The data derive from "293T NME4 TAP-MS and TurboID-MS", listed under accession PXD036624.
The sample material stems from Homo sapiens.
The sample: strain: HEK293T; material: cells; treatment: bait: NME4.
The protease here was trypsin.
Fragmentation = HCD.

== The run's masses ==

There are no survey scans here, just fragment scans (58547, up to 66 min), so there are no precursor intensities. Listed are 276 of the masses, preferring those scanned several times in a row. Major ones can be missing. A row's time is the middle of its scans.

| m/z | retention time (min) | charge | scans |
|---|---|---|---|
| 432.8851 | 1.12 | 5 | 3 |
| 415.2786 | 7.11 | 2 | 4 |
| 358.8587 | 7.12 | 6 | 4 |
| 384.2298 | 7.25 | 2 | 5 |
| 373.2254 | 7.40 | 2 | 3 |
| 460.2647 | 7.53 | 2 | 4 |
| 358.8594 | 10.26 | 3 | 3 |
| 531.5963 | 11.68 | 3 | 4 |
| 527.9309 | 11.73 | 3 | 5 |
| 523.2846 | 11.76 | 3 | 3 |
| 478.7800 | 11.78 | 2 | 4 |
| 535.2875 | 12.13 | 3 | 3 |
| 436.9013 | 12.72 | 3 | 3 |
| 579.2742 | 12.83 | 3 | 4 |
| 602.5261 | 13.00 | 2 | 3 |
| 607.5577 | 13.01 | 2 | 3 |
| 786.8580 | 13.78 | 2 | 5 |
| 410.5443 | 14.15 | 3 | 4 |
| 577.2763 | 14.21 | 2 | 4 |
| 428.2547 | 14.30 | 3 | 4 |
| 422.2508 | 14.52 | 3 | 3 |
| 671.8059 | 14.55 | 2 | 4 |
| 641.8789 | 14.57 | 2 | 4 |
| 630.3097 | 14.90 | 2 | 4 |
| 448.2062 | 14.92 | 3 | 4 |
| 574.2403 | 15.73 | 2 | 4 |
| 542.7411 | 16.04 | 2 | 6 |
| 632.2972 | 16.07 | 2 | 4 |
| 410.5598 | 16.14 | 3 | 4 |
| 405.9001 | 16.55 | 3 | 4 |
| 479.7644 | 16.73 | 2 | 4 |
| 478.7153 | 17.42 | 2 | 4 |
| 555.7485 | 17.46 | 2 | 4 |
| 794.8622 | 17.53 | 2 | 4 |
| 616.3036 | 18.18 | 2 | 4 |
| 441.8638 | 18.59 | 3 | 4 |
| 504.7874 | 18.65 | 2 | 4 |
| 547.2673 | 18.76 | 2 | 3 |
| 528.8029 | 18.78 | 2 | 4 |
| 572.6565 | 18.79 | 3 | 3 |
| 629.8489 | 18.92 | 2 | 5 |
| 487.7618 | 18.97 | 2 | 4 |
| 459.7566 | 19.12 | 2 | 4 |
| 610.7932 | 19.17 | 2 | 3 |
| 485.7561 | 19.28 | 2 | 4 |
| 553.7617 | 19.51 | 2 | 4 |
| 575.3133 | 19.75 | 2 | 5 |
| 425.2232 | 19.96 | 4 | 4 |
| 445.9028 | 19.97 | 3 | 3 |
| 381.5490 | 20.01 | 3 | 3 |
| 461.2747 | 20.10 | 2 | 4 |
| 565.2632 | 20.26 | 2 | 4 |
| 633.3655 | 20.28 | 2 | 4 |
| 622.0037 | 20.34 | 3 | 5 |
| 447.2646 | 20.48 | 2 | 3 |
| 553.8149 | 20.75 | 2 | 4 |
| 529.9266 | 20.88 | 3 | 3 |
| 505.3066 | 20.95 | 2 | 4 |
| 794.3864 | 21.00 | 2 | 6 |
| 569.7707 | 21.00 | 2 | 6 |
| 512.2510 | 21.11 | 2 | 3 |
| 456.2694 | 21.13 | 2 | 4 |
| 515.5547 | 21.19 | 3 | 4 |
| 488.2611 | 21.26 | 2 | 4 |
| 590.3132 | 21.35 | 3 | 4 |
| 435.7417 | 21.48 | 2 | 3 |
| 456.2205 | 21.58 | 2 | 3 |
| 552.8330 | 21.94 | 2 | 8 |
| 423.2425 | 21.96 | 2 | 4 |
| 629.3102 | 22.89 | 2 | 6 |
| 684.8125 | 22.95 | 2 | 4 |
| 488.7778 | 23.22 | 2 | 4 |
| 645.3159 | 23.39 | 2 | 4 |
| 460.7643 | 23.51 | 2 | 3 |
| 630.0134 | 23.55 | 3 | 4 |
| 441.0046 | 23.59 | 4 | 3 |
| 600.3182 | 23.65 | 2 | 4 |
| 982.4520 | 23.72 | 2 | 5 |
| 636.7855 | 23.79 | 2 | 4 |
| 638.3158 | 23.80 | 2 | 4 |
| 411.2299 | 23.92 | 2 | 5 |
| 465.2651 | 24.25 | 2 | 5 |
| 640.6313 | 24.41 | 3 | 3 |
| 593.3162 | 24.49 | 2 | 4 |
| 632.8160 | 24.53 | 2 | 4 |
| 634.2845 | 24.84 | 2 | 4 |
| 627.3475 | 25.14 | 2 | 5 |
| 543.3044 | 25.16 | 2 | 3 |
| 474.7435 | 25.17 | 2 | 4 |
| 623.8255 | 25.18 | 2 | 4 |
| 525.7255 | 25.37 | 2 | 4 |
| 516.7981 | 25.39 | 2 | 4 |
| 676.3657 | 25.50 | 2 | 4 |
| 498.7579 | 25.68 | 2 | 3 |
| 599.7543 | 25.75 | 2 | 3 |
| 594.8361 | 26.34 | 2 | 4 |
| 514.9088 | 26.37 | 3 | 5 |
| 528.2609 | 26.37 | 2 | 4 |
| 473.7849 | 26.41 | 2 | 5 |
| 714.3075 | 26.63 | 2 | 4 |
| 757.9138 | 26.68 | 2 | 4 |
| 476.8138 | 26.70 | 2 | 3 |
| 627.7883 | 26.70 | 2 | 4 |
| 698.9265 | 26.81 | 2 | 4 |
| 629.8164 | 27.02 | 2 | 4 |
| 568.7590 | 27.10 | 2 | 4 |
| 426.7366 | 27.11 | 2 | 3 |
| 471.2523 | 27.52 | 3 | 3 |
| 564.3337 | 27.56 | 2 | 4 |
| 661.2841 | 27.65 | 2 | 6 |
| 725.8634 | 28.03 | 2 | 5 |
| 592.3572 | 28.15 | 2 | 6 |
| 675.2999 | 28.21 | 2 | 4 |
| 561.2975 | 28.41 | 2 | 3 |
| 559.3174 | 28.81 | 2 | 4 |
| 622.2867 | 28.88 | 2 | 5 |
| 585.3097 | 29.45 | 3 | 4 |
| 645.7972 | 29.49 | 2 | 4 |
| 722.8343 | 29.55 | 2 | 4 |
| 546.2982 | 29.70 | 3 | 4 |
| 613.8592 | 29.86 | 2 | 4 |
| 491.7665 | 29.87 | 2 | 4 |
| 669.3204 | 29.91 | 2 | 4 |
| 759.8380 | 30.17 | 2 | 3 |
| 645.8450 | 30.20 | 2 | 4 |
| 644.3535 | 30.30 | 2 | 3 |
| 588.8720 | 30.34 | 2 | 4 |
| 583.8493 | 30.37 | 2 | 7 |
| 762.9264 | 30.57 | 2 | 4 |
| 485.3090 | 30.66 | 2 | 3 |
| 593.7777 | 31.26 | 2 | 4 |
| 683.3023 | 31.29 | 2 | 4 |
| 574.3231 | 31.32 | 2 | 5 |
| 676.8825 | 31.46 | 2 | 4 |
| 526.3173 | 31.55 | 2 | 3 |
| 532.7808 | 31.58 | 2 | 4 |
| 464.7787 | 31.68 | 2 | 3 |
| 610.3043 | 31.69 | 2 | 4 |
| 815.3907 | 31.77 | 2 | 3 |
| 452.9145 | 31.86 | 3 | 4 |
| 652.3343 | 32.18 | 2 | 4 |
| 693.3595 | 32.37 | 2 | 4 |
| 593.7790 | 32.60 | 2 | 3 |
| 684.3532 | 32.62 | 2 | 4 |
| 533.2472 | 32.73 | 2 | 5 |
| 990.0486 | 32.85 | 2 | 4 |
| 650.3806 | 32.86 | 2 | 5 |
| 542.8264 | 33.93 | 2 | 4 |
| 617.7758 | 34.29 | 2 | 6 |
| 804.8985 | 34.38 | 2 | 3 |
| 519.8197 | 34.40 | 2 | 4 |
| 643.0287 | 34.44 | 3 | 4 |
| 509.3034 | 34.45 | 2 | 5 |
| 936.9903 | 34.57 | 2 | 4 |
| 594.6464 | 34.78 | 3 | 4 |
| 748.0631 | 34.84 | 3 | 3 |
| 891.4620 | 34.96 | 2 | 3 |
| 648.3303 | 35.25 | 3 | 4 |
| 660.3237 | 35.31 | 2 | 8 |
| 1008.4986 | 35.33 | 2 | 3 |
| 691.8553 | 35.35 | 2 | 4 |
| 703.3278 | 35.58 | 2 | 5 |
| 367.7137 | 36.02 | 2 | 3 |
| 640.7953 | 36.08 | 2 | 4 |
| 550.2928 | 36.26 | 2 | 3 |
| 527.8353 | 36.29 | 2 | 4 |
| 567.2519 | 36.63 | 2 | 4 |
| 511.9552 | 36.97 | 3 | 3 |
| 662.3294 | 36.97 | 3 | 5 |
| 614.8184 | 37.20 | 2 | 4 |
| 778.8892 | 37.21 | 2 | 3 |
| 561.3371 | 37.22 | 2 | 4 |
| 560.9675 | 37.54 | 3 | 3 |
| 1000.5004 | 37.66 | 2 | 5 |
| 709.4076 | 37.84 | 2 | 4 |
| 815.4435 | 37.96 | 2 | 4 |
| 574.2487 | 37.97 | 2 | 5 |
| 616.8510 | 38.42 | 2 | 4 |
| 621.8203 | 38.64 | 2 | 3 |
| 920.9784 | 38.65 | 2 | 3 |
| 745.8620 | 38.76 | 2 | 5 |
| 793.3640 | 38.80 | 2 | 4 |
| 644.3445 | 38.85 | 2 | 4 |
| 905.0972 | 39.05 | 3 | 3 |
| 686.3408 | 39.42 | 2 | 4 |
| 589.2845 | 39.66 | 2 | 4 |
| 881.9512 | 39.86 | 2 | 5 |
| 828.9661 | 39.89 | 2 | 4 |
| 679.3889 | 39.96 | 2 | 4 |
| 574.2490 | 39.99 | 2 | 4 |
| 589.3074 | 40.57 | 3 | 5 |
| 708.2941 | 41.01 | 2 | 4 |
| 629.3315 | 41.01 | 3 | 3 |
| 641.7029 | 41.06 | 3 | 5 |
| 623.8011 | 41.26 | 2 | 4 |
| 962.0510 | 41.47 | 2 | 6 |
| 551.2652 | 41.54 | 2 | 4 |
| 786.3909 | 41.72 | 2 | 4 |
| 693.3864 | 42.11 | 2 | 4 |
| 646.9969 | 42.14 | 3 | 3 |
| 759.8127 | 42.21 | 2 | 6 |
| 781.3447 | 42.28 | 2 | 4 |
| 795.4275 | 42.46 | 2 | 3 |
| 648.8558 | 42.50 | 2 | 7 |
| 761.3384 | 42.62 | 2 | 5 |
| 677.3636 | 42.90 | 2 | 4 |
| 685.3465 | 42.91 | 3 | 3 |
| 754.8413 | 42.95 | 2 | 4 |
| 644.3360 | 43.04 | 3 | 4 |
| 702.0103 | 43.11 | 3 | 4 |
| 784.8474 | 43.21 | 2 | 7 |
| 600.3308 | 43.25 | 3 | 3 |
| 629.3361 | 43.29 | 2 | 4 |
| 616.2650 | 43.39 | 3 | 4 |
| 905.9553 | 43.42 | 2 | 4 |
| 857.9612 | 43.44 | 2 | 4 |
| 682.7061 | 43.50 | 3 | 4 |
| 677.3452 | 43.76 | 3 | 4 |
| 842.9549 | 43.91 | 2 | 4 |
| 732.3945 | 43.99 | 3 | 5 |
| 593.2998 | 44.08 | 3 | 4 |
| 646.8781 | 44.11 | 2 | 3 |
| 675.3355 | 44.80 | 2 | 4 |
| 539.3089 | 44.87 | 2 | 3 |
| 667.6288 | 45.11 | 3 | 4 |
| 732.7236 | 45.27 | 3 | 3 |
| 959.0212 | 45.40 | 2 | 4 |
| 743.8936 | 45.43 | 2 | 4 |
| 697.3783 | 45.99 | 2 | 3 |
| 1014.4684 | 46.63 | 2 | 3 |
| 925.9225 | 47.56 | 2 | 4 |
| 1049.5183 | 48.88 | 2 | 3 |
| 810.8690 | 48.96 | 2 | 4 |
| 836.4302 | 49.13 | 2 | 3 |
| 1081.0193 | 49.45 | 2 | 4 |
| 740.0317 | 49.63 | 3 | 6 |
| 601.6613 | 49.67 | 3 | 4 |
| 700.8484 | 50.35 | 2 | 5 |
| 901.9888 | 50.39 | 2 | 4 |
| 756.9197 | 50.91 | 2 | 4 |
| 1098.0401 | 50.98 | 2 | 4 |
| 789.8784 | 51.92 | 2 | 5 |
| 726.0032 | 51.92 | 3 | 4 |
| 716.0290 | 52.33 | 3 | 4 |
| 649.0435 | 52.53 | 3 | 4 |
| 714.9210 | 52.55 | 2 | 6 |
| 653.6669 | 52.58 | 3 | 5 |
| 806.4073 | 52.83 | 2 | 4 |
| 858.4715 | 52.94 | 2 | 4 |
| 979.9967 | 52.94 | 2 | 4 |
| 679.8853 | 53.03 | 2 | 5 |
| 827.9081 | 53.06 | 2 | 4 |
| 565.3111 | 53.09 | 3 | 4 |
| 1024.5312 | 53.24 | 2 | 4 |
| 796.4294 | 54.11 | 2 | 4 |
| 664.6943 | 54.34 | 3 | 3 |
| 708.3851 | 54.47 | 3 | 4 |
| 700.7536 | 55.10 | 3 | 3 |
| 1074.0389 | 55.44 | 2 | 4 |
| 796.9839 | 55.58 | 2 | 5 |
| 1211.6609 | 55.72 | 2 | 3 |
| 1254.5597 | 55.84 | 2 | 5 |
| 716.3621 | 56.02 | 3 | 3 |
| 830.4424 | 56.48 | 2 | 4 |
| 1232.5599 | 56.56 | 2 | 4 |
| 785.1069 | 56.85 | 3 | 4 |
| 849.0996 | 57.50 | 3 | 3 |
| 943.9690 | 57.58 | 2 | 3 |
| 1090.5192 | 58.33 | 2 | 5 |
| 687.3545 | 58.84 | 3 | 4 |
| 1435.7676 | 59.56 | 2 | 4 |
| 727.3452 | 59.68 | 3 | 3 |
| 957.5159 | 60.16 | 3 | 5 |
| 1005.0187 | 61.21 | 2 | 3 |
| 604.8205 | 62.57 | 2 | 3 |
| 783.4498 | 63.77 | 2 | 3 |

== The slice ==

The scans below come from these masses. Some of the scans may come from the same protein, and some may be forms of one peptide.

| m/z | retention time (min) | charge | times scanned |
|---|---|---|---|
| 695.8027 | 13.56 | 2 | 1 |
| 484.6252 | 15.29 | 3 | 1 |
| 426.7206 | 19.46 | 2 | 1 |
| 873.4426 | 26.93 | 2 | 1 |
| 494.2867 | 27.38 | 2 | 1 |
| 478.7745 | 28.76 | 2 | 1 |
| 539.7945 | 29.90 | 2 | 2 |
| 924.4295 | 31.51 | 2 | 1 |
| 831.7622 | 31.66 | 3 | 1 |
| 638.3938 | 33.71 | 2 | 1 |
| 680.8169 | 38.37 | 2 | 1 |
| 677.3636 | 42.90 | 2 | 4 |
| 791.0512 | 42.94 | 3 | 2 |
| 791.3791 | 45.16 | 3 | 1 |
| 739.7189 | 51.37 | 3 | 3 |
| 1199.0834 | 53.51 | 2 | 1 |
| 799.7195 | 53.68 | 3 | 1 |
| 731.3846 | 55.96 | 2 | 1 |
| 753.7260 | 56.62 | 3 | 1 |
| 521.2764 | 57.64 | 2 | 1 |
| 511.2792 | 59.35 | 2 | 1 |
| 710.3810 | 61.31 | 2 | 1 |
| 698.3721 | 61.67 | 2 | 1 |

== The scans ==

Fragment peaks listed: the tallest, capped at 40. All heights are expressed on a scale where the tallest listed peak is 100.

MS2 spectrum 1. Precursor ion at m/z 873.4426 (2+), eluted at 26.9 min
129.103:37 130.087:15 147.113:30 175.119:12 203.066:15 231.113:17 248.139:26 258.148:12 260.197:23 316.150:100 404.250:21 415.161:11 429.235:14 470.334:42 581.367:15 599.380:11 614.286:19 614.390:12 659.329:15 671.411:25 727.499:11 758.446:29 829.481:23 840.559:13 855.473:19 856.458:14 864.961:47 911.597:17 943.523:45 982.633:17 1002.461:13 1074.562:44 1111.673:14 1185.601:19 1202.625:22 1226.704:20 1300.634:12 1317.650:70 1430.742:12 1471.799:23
Peak labels:
ion	m/z
b(3)	316.15
y(12)	1317.65
y(9)	943.52
y(10)	1074.56
y(1)-H2O	129.10
y(1)	147.11
y(7)	758.45
y(6)	671.41
y(8)	829.48
y(11)	1202.63
y(3)	404.25
y(11)-NH3	1185.60
b(2)	203.07
y(12)^2+	659.33
y(1)-NH3	130.09
b(4)	429.24
y(2)-H2O	258.15
y(5)	614.39
y(12)-NH3	1300.63
y(13)	1430.74
Peptide call: SDLIDQMNASGPIKEK
Posterior probability: 0.99
Close rivals: -
Source protein: Lymphoid-specific helicase (HELLS, Q9NRZ9)
Probable second peptide in the scan: QFSSADEAALKEPIIK [z=2] - y(2) 260.20, y(4) 470.33, y(5) 599.38, y(7) 840.56, y(8) 911.60, y(9) 982.63, y(10) 1111.67, y(11) 1226.70, y(14) 1471.80

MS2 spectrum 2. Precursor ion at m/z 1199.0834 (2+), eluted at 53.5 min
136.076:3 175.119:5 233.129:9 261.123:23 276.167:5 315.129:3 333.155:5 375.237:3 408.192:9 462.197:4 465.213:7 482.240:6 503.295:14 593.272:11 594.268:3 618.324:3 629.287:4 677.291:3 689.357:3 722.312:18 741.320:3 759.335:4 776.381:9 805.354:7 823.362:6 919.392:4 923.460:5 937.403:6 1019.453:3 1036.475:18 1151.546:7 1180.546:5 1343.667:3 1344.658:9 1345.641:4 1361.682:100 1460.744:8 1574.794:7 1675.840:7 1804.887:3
Peak labels:
ion	m/z
y(12)	1361.68
b(2)	261.12
b(9)	1036.48
b(6)	722.31
y(4)	503.30
b(5)	593.27
a(2)	233.13
b(3)	408.19
y(12)-NH3	1344.66
y(13)	1460.74
b(4)	465.21
y(10)	1151.55
y(15)	1675.84
y(14)	1574.79
b(7)-H2O	805.35
b(7)	823.36
b(8)	937.40
y(1)	175.12
y(8)	923.46
y(2)	276.17
internal FGQ	333.16
internal FGQE	462.20
b(8)-H2O	919.39
y(6)	689.36
y(5)	618.32
immonium Y	136.08
y(3)	375.24
y(16)	1804.89
y(12)-H2O	1343.67
internal GQE	315.13
b(9)-NH3	1019.45
Peptide call: [Delta:H(2)C(2)]-YAFGQETNVPLNNFSADQVTR
Posterior probability: 0.85
Close rivals: -
Source protein: NADH dehydrogenase [ubiquinone] 1 alpha subcomplex subunit 2 (NDUFA2, O43678)

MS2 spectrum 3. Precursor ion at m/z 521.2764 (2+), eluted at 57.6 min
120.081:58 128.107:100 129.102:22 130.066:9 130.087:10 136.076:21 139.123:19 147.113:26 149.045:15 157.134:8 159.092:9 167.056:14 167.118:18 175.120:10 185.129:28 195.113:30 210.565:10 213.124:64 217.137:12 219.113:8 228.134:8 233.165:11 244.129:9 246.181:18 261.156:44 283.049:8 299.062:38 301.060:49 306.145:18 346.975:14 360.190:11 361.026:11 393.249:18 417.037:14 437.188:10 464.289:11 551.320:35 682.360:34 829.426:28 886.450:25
Peak labels:
ion	m/z
a(1)	128.11
b(2)	213.12
immonium F	120.08
y(5)	551.32
y(6)	682.36
b(2)-H2O	195.11
y(7)	829.43
a(2)	185.13
y(1)	147.11
y(8)	886.45
y(1)-H2O	129.10
internal SAF	306.15
y(3)	393.25
y(2)	246.18
b(3)	360.19
y(4)	464.29
internal FMSA	437.19
y(1)-NH3	130.09
internal AF	219.11
Peptide call: [Acetyl]-LGFMSAFVK
Posterior probability: 0.85
Close rivals: -
Source protein: Dihydrolipoyllysine-residue succinyltransferase component of 2-oxoglutarate dehydrogenase complex, mitochondrial (DLST, P36957)

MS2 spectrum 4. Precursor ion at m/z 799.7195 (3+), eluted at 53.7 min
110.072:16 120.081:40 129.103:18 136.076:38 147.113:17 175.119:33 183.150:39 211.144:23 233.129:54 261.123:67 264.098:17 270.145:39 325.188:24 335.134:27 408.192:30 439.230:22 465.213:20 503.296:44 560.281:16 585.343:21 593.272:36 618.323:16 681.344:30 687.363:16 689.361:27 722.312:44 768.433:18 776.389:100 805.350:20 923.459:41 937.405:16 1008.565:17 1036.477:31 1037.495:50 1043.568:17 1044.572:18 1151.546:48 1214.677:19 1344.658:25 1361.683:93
Same neutral mass as scan 2, at another charge and at about the same time. The peaks in common include scan 2's b(9), y(1), y(4), y(5), y(6), y(8), y(10) and y(12).
Peak labels:
ion	m/z
y(7)	776.39
y(12)	1361.68
b(2)	261.12
a(2)	233.13
y(9)	1037.50
y(10)	1151.55
b(6)	722.31
y(4)	503.30
y(8)	923.46
immonium F	120.08
internal PL-CO	183.15
immonium Y	136.08
b(5)	593.27
y(1)	175.12
b(9)	1036.48
b(3)	408.19
y(12)^2+	681.34
y(6)	689.36
y(12)-NH3	1344.66
internal PLN	325.19
internal PL	211.14
internal PLNN	439.23
b(4)	465.21
b(7)-H2O	805.35
y(5)	618.32
b(8)	937.41
Peptide call: [Delta:H(2)C(2)]-YAFGQETNVPLNNFSADQVTR
Posterior probability: 0.85
Close rivals: -
Source protein: NADH dehydrogenase [ubiquinone] 1 alpha subcomplex subunit 2 (NDUFA2, O43678)

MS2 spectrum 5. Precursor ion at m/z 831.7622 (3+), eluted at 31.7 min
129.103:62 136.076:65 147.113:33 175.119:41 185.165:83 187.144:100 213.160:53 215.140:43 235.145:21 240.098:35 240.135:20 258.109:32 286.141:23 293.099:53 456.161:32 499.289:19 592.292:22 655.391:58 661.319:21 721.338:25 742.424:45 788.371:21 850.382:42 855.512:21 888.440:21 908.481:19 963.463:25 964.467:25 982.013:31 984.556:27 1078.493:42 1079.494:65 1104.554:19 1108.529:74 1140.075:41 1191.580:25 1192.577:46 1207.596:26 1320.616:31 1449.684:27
Peak labels:
ion	m/z
a(2)	187.14
y(1)-H2O	129.10
y(6)	655.39
y(7)	742.42
b(2)	215.14
y(21)^2+	1140.08
y(1)	147.11
y(18)^2+	982.01
y(9)	984.56
internal SPT	286.14
y(8)	855.51
y(20)^2+	1104.55
y(17)^2+	908.48
Peptide call: TIANMFGSSEKETIELSPTGRPK
Posterior probability: 0.90
Close rivals: -
Source protein: Lymphoid-specific helicase (HELLS, Q9NRZ9)
Probable second peptide in the scan: LVEQLDIEETEQSK [z=2] - b(2) 213.16, y(5) 592.29, y(6) 721.34, y(7) 850.38, y(8) 963.46, y(9) 1078.49, y(10) 1191.58

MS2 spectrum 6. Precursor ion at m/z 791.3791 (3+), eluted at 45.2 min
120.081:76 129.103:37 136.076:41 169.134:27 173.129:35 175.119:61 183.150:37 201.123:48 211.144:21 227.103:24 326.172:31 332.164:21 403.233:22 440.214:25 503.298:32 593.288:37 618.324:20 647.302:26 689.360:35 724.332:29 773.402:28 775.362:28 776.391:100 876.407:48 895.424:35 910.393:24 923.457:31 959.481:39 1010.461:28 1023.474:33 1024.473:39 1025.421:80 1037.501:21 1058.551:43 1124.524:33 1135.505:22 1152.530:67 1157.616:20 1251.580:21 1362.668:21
Relative to scan 4, this peptide measures about 25.02 Da lighter. Shared peaks include scan 4's y(1), y(4), y(5), y(6), y(7), y(8) and y(9).
Peak labels:
ion	m/z
y(7)	776.39
immonium F	120.08
y(10)	1152.53
y(1)	175.12
immonium Y	136.08
y(6)	689.36
y(4)	503.30
y(8)	923.46
internal PLN[Deamidated]	326.17
b(9)	1010.46
internal PLN[Deamidated]N	440.21
y(10)-NH3	1135.51
y(12)	1362.67
y(9)	1037.50
y(5)	618.32
Peptide call: YAFGQETNVPLN[Deamidated]NFSADQVTR
Posterior probability: 0.85
Close rivals: -
Source protein: NADH dehydrogenase [ubiquinone] 1 alpha subcomplex subunit 2 (NDUFA2, O43678)

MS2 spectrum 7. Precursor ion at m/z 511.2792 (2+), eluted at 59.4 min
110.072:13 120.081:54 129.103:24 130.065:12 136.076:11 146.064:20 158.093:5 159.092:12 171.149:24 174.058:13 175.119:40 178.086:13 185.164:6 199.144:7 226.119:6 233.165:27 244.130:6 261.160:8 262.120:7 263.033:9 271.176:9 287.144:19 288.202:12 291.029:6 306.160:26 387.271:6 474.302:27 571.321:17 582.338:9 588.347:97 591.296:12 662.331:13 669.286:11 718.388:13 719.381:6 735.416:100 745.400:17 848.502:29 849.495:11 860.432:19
Peak labels:
ion	m/z
y(6)	735.42
y(5)	588.35
immonium F	120.08
y(1)	175.12
y(7)	848.50
internal LF-CO	233.17
y(4)	474.30
a(1)	146.06
b(2)	287.14
y(5)-NH3	571.32
b(1)	174.06
y(6)-NH3	718.39
y(2)	288.20
y(2)-NH3	271.18
internal LF	261.16
internal FN	262.12
y(3)	387.27
y(1)-NH3	158.09
Peptide call: [Acetyl]-MLFNSVLR
Posterior probability: 0.99
Close rivals: -
Source protein: Denticleless protein homolog (DTL, Q9NZJ0)

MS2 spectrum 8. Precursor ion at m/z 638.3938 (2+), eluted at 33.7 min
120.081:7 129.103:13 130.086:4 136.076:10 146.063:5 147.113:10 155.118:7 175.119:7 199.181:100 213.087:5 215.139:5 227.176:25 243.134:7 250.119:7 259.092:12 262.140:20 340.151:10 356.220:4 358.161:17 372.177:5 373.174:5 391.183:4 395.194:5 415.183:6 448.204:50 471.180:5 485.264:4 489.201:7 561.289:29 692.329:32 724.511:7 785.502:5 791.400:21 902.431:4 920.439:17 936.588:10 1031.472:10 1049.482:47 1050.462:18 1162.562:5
Peak labels: no ion series assigned
Peptide call: no confident match

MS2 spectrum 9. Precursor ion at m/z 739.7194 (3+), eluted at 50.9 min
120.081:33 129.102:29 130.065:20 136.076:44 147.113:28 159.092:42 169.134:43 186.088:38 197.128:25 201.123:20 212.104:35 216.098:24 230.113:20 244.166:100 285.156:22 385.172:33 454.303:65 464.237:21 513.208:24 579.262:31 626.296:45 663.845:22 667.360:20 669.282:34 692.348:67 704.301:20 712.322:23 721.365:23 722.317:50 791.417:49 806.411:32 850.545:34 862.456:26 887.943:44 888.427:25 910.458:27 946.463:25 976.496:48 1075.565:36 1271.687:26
Peak labels:
ion	m/z
y(6)	692.35
y(7)	791.42
y(9)	976.50
y(10)	1075.57
b(3)-H2O	212.10
immonium F	120.08
y(5)	579.26
y(1)-H2O	129.10
y(1)	147.11
y(12)	1271.69
y(8)	862.46
b(9)	946.46
internal VNA	285.16
y(4)	464.24
b(3)	230.11
Peptide call: ASAFALQEQPVVNAVIDDTTK
Posterior probability: 0.99
Close rivals: -
Source protein: Dihydrolipoyllysine-residue succinyltransferase component of 2-oxoglutarate dehydrogenase complex, mitochondrial (DLST, P36957)

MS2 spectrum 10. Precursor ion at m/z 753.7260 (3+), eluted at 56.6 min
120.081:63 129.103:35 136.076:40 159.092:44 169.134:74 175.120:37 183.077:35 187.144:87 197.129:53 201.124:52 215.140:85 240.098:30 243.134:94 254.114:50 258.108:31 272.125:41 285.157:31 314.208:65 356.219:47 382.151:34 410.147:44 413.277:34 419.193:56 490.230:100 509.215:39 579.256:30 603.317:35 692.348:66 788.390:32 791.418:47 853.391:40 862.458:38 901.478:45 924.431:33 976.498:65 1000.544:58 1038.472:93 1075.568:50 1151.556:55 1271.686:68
Compared with scan 9, the neutral mass is about 42.02 Da heavier. The peaks in common include scan 9's y(5), y(6), y(7), y(8), y(9), y(10) and y(12). Shifted by that mass: scan 9's b(3) to 272.13.
Peak labels:
ion	m/z
b(5)	490.23
y(12)	1271.69
y(6)	692.35
y(9)	976.50
immonium F	120.08
b(4)	419.19
b(3)-H2O	254.11
y(10)	1075.57
y(7)	791.42
b(3)	272.13
y(8)	862.46
b(2)-H2O	183.08
b(6)	603.32
y(1)-H2O	129.10
internal VNA	285.16
y(5)	579.26
Peptide call: [Acetyl]-ASAFALQEQPVVNAVIDDTTK
Posterior probability: 0.90
Close rivals: -
Source protein: Dihydrolipoyllysine-residue succinyltransferase component of 2-oxoglutarate dehydrogenase complex, mitochondrial (DLST, P36957)

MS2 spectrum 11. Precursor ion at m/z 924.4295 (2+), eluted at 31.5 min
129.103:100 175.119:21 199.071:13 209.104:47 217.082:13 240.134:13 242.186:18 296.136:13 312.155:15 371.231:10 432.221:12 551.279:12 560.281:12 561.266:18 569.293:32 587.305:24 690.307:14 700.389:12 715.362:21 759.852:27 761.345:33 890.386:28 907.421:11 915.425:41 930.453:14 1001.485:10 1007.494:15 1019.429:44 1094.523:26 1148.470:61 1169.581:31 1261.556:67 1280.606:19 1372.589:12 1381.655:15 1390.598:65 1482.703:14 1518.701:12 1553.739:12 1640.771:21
Peak labels:
ion	m/z
y(10)	1261.56
y(11)	1390.60
y(9)	1148.47
y(8)	1019.43
parent-H2O^2+	915.43
y(6)	761.35
b(5)-H2O	569.29
y(7)	890.39
y(12)^2+	759.85
b(5)	587.31
y(1)	175.12
y(4)	561.27
internal LK	242.19
b(3)-H2O	312.16
y(5)	690.31
b(2)	217.08
b(2)-H2O	199.07
y(11)-H2O	1372.59
y(12)	1518.70
b(6)	700.39
y(3)	432.22
internal LKE	371.23
Peptide call: ESLKELEEEAEEEQR
Posterior probability: 0.99
Close rivals: -
Source protein: Phosducin-like protein 3 (PDCL3, Q9H2J4)

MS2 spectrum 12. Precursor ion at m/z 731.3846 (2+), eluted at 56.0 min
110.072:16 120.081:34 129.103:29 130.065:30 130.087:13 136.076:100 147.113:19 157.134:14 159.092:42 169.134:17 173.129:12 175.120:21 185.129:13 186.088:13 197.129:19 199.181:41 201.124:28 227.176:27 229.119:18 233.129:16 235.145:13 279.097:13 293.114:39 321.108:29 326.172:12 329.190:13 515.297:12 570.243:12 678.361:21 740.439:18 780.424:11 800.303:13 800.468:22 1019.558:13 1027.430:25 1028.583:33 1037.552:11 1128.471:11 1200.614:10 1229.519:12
Peak labels: no ion series assigned
Peptide call: not identified

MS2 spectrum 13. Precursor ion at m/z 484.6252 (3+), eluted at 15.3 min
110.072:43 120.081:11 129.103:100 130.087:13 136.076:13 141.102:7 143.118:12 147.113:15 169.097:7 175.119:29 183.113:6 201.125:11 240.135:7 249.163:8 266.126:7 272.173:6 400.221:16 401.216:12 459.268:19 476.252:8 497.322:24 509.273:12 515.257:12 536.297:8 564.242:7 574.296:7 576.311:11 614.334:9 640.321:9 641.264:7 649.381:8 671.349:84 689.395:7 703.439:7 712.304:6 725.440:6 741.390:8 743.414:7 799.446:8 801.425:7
Peak labels:
ion	m/z
y(1)	175.12
y(4)	497.32
y(4)^2+	249.16
y(6)	725.44
Peptide call: LKSDVALEVPPKR
Posterior probability: 0.90
Close rivals: -
Source protein: Lymphoid-specific helicase (HELLS, Q9NRZ9)

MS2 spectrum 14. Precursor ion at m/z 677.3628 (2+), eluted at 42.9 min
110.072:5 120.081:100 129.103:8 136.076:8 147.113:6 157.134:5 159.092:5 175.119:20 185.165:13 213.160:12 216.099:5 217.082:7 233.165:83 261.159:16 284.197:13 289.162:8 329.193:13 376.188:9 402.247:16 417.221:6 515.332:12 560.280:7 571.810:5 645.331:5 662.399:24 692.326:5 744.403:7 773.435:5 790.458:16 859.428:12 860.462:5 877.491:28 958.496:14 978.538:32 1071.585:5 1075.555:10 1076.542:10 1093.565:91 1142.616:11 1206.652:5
Peak labels:
ion	m/z
immonium F	120.08
y(9)	1093.57
a(2)	233.17
y(8)	978.54
y(7)	877.49
y(5)	662.40
y(1)	175.12
y(3)	402.25
y(6)	790.46
b(2)	261.16
y(4)	515.33
y(9)-H2O	1075.56
y(9)-NH3	1076.54
b(3)	376.19
y(2)	289.16
internal DT	217.08
y(6)-NH3	773.44
b(6)	692.33
y(10)	1206.65
internal SQ	216.10
y(7)-NH3	860.46
Peptide call: FIDTSQFILNR
Posterior probability: 0.99
Close rivals: -
Source protein: Mitochondrial import inner membrane translocase subunit Tim8 A (TIMM8A, O60220)

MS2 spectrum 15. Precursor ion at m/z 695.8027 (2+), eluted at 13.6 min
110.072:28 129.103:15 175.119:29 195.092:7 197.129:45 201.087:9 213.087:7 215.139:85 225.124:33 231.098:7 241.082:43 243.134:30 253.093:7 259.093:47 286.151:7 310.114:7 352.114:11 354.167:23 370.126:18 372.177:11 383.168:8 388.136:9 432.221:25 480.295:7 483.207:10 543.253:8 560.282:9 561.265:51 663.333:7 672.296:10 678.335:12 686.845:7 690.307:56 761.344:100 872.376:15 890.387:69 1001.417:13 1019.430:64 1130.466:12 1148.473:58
Relative to scan 11, the neutral mass is about 457.25 Da lighter. Recurring here: scan 11's y(1), y(3), y(4), y(5), y(6), y(7), y(8) and y(9). Moved by the same mass: that scan's b(6) to 243.13 (b(2) here).
Peak labels:
ion	m/z
y(6)	761.34
a(2)	215.14
y(7)	890.39
y(8)	1019.43
y(9)	1148.47
y(5)	690.31
y(4)	561.27
internal EE	259.09
internal EE-H2O	241.08
b(2)-H2O	225.12
b(2)	243.13
y(1)	175.12
y(3)	432.22
b(3)-H2O	354.17
internal EEE-H2O	370.13
y(7)-H2O	872.38
y(8)-H2O	1001.42
y(9)-H2O	1130.47
b(3)	372.18
y(5)-H2O	672.30
b(4)-H2O	483.21
internal EEE	388.14
internal EA	201.09
y(4)-H2O	543.25
internal EE-CO	231.10
y(2)-NH3	286.15
Peptide call: ELEEEAEEEQR
Posterior probability: 0.99
Close rivals: -
Source protein: Phosducin-like protein 3 (PDCL3, Q9H2J4)

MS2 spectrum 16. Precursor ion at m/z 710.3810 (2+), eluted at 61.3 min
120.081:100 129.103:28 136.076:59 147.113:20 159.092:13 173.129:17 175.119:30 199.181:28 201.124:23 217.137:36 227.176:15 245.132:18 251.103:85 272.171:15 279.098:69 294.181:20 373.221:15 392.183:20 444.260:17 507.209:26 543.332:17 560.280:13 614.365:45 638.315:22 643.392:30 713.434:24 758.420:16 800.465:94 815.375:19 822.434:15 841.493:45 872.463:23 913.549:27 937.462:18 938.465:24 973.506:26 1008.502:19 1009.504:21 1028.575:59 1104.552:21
Peak labels:
ion	m/z
y(8)	800.47
a(2)	251.10
b(2)	279.10
immonium Y	136.08
y(10)	1028.58
y(6)	614.37
y(1)	175.12
y(9)	913.55
b(4)	507.21
y(7)	713.43
internal IS	201.12
b(3)	392.18
y(5)	543.33
y(4)	444.26
internal IS-CO	173.13
y(2)	272.17
y(3)	373.22
Peptide call: DYIDISVAVATPR
Posterior probability: 0.99
Close rivals: -
Source protein: Dihydrolipoyllysine-residue succinyltransferase component of 2-oxoglutarate dehydrogenase complex, mitochondrial (DLST, P36957)
Probable second peptide in the scan: MLLDPMGGIVMTNDGNAILR [z=3] - b(2) 245.13, y(6) 643.39, y(7) 758.42, y(8) 872.46, y(9) 973.51, y(10) 1104.55

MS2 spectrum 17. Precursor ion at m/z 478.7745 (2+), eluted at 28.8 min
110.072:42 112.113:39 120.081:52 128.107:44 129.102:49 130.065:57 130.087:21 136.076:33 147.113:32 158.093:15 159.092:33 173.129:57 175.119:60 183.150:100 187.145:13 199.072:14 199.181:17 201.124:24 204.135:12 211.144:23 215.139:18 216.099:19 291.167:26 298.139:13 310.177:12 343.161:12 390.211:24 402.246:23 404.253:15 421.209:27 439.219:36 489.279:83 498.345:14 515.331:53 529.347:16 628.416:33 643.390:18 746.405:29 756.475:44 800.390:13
Peak labels:
ion	m/z
a(2)	183.15
y(1)-H2O	129.10
y(1)	147.11
y(7)	746.41
y(3)	291.17
b(2)	211.14
y(1)-NH3	130.09
y(4)	404.25
internal ENV	343.16
y(2)	204.14
Peptide call: [Delta:H(2)C(2)]-ALENVLSGK
Posterior probability: 0.85
Close rivals: -
Source protein: NADH dehydrogenase [ubiquinone] 1 alpha subcomplex subunit 2 (NDUFA2, O43678)

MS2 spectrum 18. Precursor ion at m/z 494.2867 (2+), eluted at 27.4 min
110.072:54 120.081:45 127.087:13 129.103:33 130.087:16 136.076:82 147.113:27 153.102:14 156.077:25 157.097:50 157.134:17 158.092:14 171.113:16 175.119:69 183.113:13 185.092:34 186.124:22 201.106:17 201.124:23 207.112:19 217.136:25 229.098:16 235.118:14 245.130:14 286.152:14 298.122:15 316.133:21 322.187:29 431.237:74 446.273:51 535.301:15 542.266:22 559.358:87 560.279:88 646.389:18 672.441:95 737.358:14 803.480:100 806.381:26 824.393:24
Peak labels:
ion	m/z
y(7)	803.48
y(6)	672.44
y(5)	559.36
y(1)	175.12
y(4)	446.27
a(2)	157.10
b(2)	185.09
b(3)	316.13
b(3)-H2O	298.12
y(1)-NH3	158.09
Peptide call: SPMLITGIR
Posterior probability: 0.99
Close rivals: -
Source protein: Pseudouridylate synthase TRUB2, mitochondrial (TRUB2, O95900)
Probable second peptide in the scan: NVIHASDSVEGAQR [z=3] - y(4) 431.24, b(5) 535.30, y(5) 560.28, b(7) 737.36, b(8) 824.39

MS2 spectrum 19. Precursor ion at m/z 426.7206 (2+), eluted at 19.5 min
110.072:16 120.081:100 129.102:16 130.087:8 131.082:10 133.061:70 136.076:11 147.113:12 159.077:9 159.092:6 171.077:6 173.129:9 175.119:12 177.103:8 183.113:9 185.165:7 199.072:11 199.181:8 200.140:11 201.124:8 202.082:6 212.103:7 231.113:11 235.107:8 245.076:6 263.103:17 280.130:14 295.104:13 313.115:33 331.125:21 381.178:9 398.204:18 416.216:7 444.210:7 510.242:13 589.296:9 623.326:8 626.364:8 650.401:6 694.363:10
Peak labels: no ion series assigned
Peptide call: no reliable match

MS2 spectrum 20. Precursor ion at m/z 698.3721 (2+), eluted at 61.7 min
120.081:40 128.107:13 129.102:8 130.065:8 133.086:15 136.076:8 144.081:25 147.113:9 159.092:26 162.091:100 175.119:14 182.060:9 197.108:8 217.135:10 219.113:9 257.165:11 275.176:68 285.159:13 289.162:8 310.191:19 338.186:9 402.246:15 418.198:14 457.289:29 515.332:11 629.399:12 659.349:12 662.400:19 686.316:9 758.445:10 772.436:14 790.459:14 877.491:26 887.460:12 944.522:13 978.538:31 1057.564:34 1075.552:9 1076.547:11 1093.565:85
Compared with scan 14, this peptide measures about 42.02 Da heavier. The peaks in common include that scan's y(2), y(3), y(4), y(5), y(6), y(7), y(8) and y(9). Moved by the same mass: scan 14's b(3) to 418.20.
Peak labels:
ion	m/z
a(1)	162.09
y(9)	1093.57
a(2)	275.18
immonium F	120.08
y(8)	978.54
y(7)	877.49
y(5)	662.40
y(3)	402.25
y(1)	175.12
y(6)	790.46
b(3)	418.20
b(2)-H2O	285.16
y(4)	515.33
y(9)-NH3	1076.55
y(9)-H2O	1075.55
y(2)	289.16
Peptide call: [Acetyl]-FIDTSQFILNR
Posterior probability: 0.80
Close rivals: -
Source protein: Mitochondrial import inner membrane translocase subunit Tim8 A (TIMM8A, O60220), if the peptide is right

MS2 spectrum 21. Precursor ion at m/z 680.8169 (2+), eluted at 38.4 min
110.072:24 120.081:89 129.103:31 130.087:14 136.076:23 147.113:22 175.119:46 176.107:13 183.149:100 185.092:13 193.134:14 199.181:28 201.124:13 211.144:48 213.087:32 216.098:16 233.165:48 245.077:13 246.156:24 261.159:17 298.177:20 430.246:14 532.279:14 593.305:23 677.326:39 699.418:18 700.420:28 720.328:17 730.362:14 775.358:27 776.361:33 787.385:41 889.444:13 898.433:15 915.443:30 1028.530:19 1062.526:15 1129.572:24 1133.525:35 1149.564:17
Peak labels:
ion	m/z
immonium F	120.08
a(2)	233.17
y(6)	677.33
y(1)-H2O	129.10
immonium Y	136.08
y(1)	147.11
b(2)	261.16
y(1)-NH3	130.09
Peptide call: FIEYMPFDGNK
Posterior probability: 0.90
Close rivals: -
Source protein: Molybdenum cofactor biosynthesis protein 1 (MOCS1, Q9NZB8)
Probable second peptide in the scan: IPLSQEEITLQGHAFEAR [z=3] - y(1) 175.12, b(2) 211.14, y(2) 246.16, y(5) 593.31, y(6) 730.36, y(7) 787.39, y(8) 915.44, y(9) 1028.53, y(10) 1129.57

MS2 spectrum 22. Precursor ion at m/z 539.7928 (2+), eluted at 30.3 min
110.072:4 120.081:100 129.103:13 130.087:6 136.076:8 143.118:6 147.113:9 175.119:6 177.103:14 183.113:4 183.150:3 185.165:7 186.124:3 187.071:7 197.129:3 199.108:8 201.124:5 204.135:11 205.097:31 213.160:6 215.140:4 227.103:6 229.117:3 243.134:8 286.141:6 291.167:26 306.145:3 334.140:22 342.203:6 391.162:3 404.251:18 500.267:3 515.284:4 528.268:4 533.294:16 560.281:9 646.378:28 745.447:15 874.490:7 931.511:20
Peak labels:
ion	m/z
immonium F	120.08
b(2)	205.10
y(6)	646.38
y(3)	291.17
b(3)	334.14
y(9)	931.51
y(4)	404.25
y(5)	533.29
y(7)	745.45
a(2)	177.10
y(1)-H2O	129.10
y(2)	204.14
y(1)	147.11
internal LE	243.13
y(8)	874.49
internal GE	187.07
internal VL-CO	185.17
internal GEV	286.14
y(1)-NH3	130.09
internal EVL	342.20
internal VL	213.16
internal IS	201.12
y(5)-H2O	515.28
internal IS-H2O	183.11
internal LE-CO	215.14
internal EV	229.12
a(3)	306.15
y(2)-H2O	186.12
Peptide call: FGEVLEISGK
Posterior probability: 0.99
Close rivals: -
Source protein: Phosducin-like protein 3 (PDCL3, Q9H2J4)

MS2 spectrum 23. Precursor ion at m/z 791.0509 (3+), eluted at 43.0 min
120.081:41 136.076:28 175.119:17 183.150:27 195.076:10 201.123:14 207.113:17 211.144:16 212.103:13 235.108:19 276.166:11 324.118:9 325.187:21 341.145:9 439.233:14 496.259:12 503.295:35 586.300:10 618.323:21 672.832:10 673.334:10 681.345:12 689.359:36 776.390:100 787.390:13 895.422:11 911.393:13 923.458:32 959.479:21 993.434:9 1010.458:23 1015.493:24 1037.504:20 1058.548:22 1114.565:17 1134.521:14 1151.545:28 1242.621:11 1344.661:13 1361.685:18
Against scan 6, this peptide measures about 0.98 Da lighter. Shared peaks include scan 6's b(9), y(1), y(4), y(5), y(6), y(7), y(8) and y(9). Moved by the same mass: scan 6's y(10) to 1151.55, y(12) to 1361.69.
Peak labels:
ion	m/z
y(7)	776.39
immonium F	120.08
y(6)	689.36
y(4)	503.30
y(8)	923.46
y(10)	1151.55
immonium Y	136.08
internal PL-CO	183.15
b(9)	1010.46
internal PLN	325.19
y(5)	618.32
y(9)	1037.50
b(2)	235.11
y(12)	1361.69
y(1)	175.12
a(2)	207.11
internal PL	211.14
y(10)-NH3	1134.52
internal PLNN	439.23
internal VT	201.12
y(12)-NH3	1344.66
b(8)	911.39
y(12)^2+	681.35
y(2)	276.17
internal PLNNF	586.30
internal PLNNFS	673.33
y(12)-NH3^2+	672.83
b(9)-NH3	993.43
Peptide call: YAFGQETNVPLNNFSADQVTR
Posterior probability: 0.99
Close rivals: -
Source protein: NADH dehydrogenase [ubiquinone] 1 alpha subcomplex subunit 2 (NDUFA2, O43678)

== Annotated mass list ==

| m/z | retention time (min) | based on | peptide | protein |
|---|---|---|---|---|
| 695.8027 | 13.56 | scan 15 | ELEEEAEEEQR | PDCL3 |
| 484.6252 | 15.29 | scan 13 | LKSDVALEVPPKR | HELLS |
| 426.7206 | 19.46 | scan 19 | unassigned | - |
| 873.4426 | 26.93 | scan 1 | SDLIDQMNASGPIKEK | HELLS |
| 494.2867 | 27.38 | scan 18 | SPMLITGIR | TRUB2 |
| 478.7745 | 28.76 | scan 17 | [Delta:H(2)C(2)]-ALENVLSGK | NDUFA2 |
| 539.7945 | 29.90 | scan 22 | FGEVLEISGK | PDCL3 |
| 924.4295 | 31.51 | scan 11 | ESLKELEEEAEEEQR | PDCL3 |
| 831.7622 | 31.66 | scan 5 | TIANMFGSSEKETIELSPTGRPK | HELLS |
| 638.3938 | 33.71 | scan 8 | unassigned | - |
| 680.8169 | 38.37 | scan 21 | FIEYMPFDGNK | MOCS1 |
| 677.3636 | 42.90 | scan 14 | FIDTSQFILNR | TIMM8A |
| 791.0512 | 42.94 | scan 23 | YAFGQETNVPLNNFSADQVTR | NDUFA2 |
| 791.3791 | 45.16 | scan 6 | YAFGQETNVPLN[Deamidated]NFSADQVTR | NDUFA2 |
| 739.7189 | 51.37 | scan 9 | ASAFALQEQPVVNAVIDDTTK | DLST |
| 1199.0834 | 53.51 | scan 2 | [Delta:H(2)C(2)]-YAFGQETNVPLNNFSADQVTR | NDUFA2 |
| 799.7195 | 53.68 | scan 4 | [Delta:H(2)C(2)]-YAFGQETNVPLNNFSADQVTR | NDUFA2 |
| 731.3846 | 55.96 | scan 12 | unassigned | - |
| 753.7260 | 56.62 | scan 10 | [Acetyl]-ASAFALQEQPVVNAVIDDTTK | DLST |
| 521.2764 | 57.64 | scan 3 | [Acetyl]-LGFMSAFVK | DLST |
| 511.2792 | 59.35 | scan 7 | [Acetyl]-MLFNSVLR | DTL |
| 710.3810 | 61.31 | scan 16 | DYIDISVAVATPR | DLST |
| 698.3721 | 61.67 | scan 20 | [Acetyl]-FIDTSQFILNR (uncertain) | TIMM8A, if the peptide is right |

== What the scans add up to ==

- Scans 1, 5 and 13: 3 peptides of Lymphoid-specific helicase (HELLS, Q9NRZ9). These scans cover residues 452-464, 487-509 and 804-819 of its 838 residues.
- Scans 2, 4, 6, 17 and 23: 2 peptides of NADH dehydrogenase [ubiquinone] 1 alpha subcomplex subunit 2 (NDUFA2, O43678). These scans cover residues 69-98 of its 99 residues.
- Scans 3, 9, 10 and 16: 3 peptides of Dihydrolipoyllysine-residue succinyltransferase component of 2-oxoglutarate dehydrogenase complex, mitochondrial (DLST, P36957). These scans cover residues 278-307 and 313-325 of its 453 residues.
- Scans 11, 15 and 22: 3 peptides of Phosducin-like protein 3 (PDCL3, Q9H2J4). These scans cover residues 24-38 and 91-100 of its 239 residues.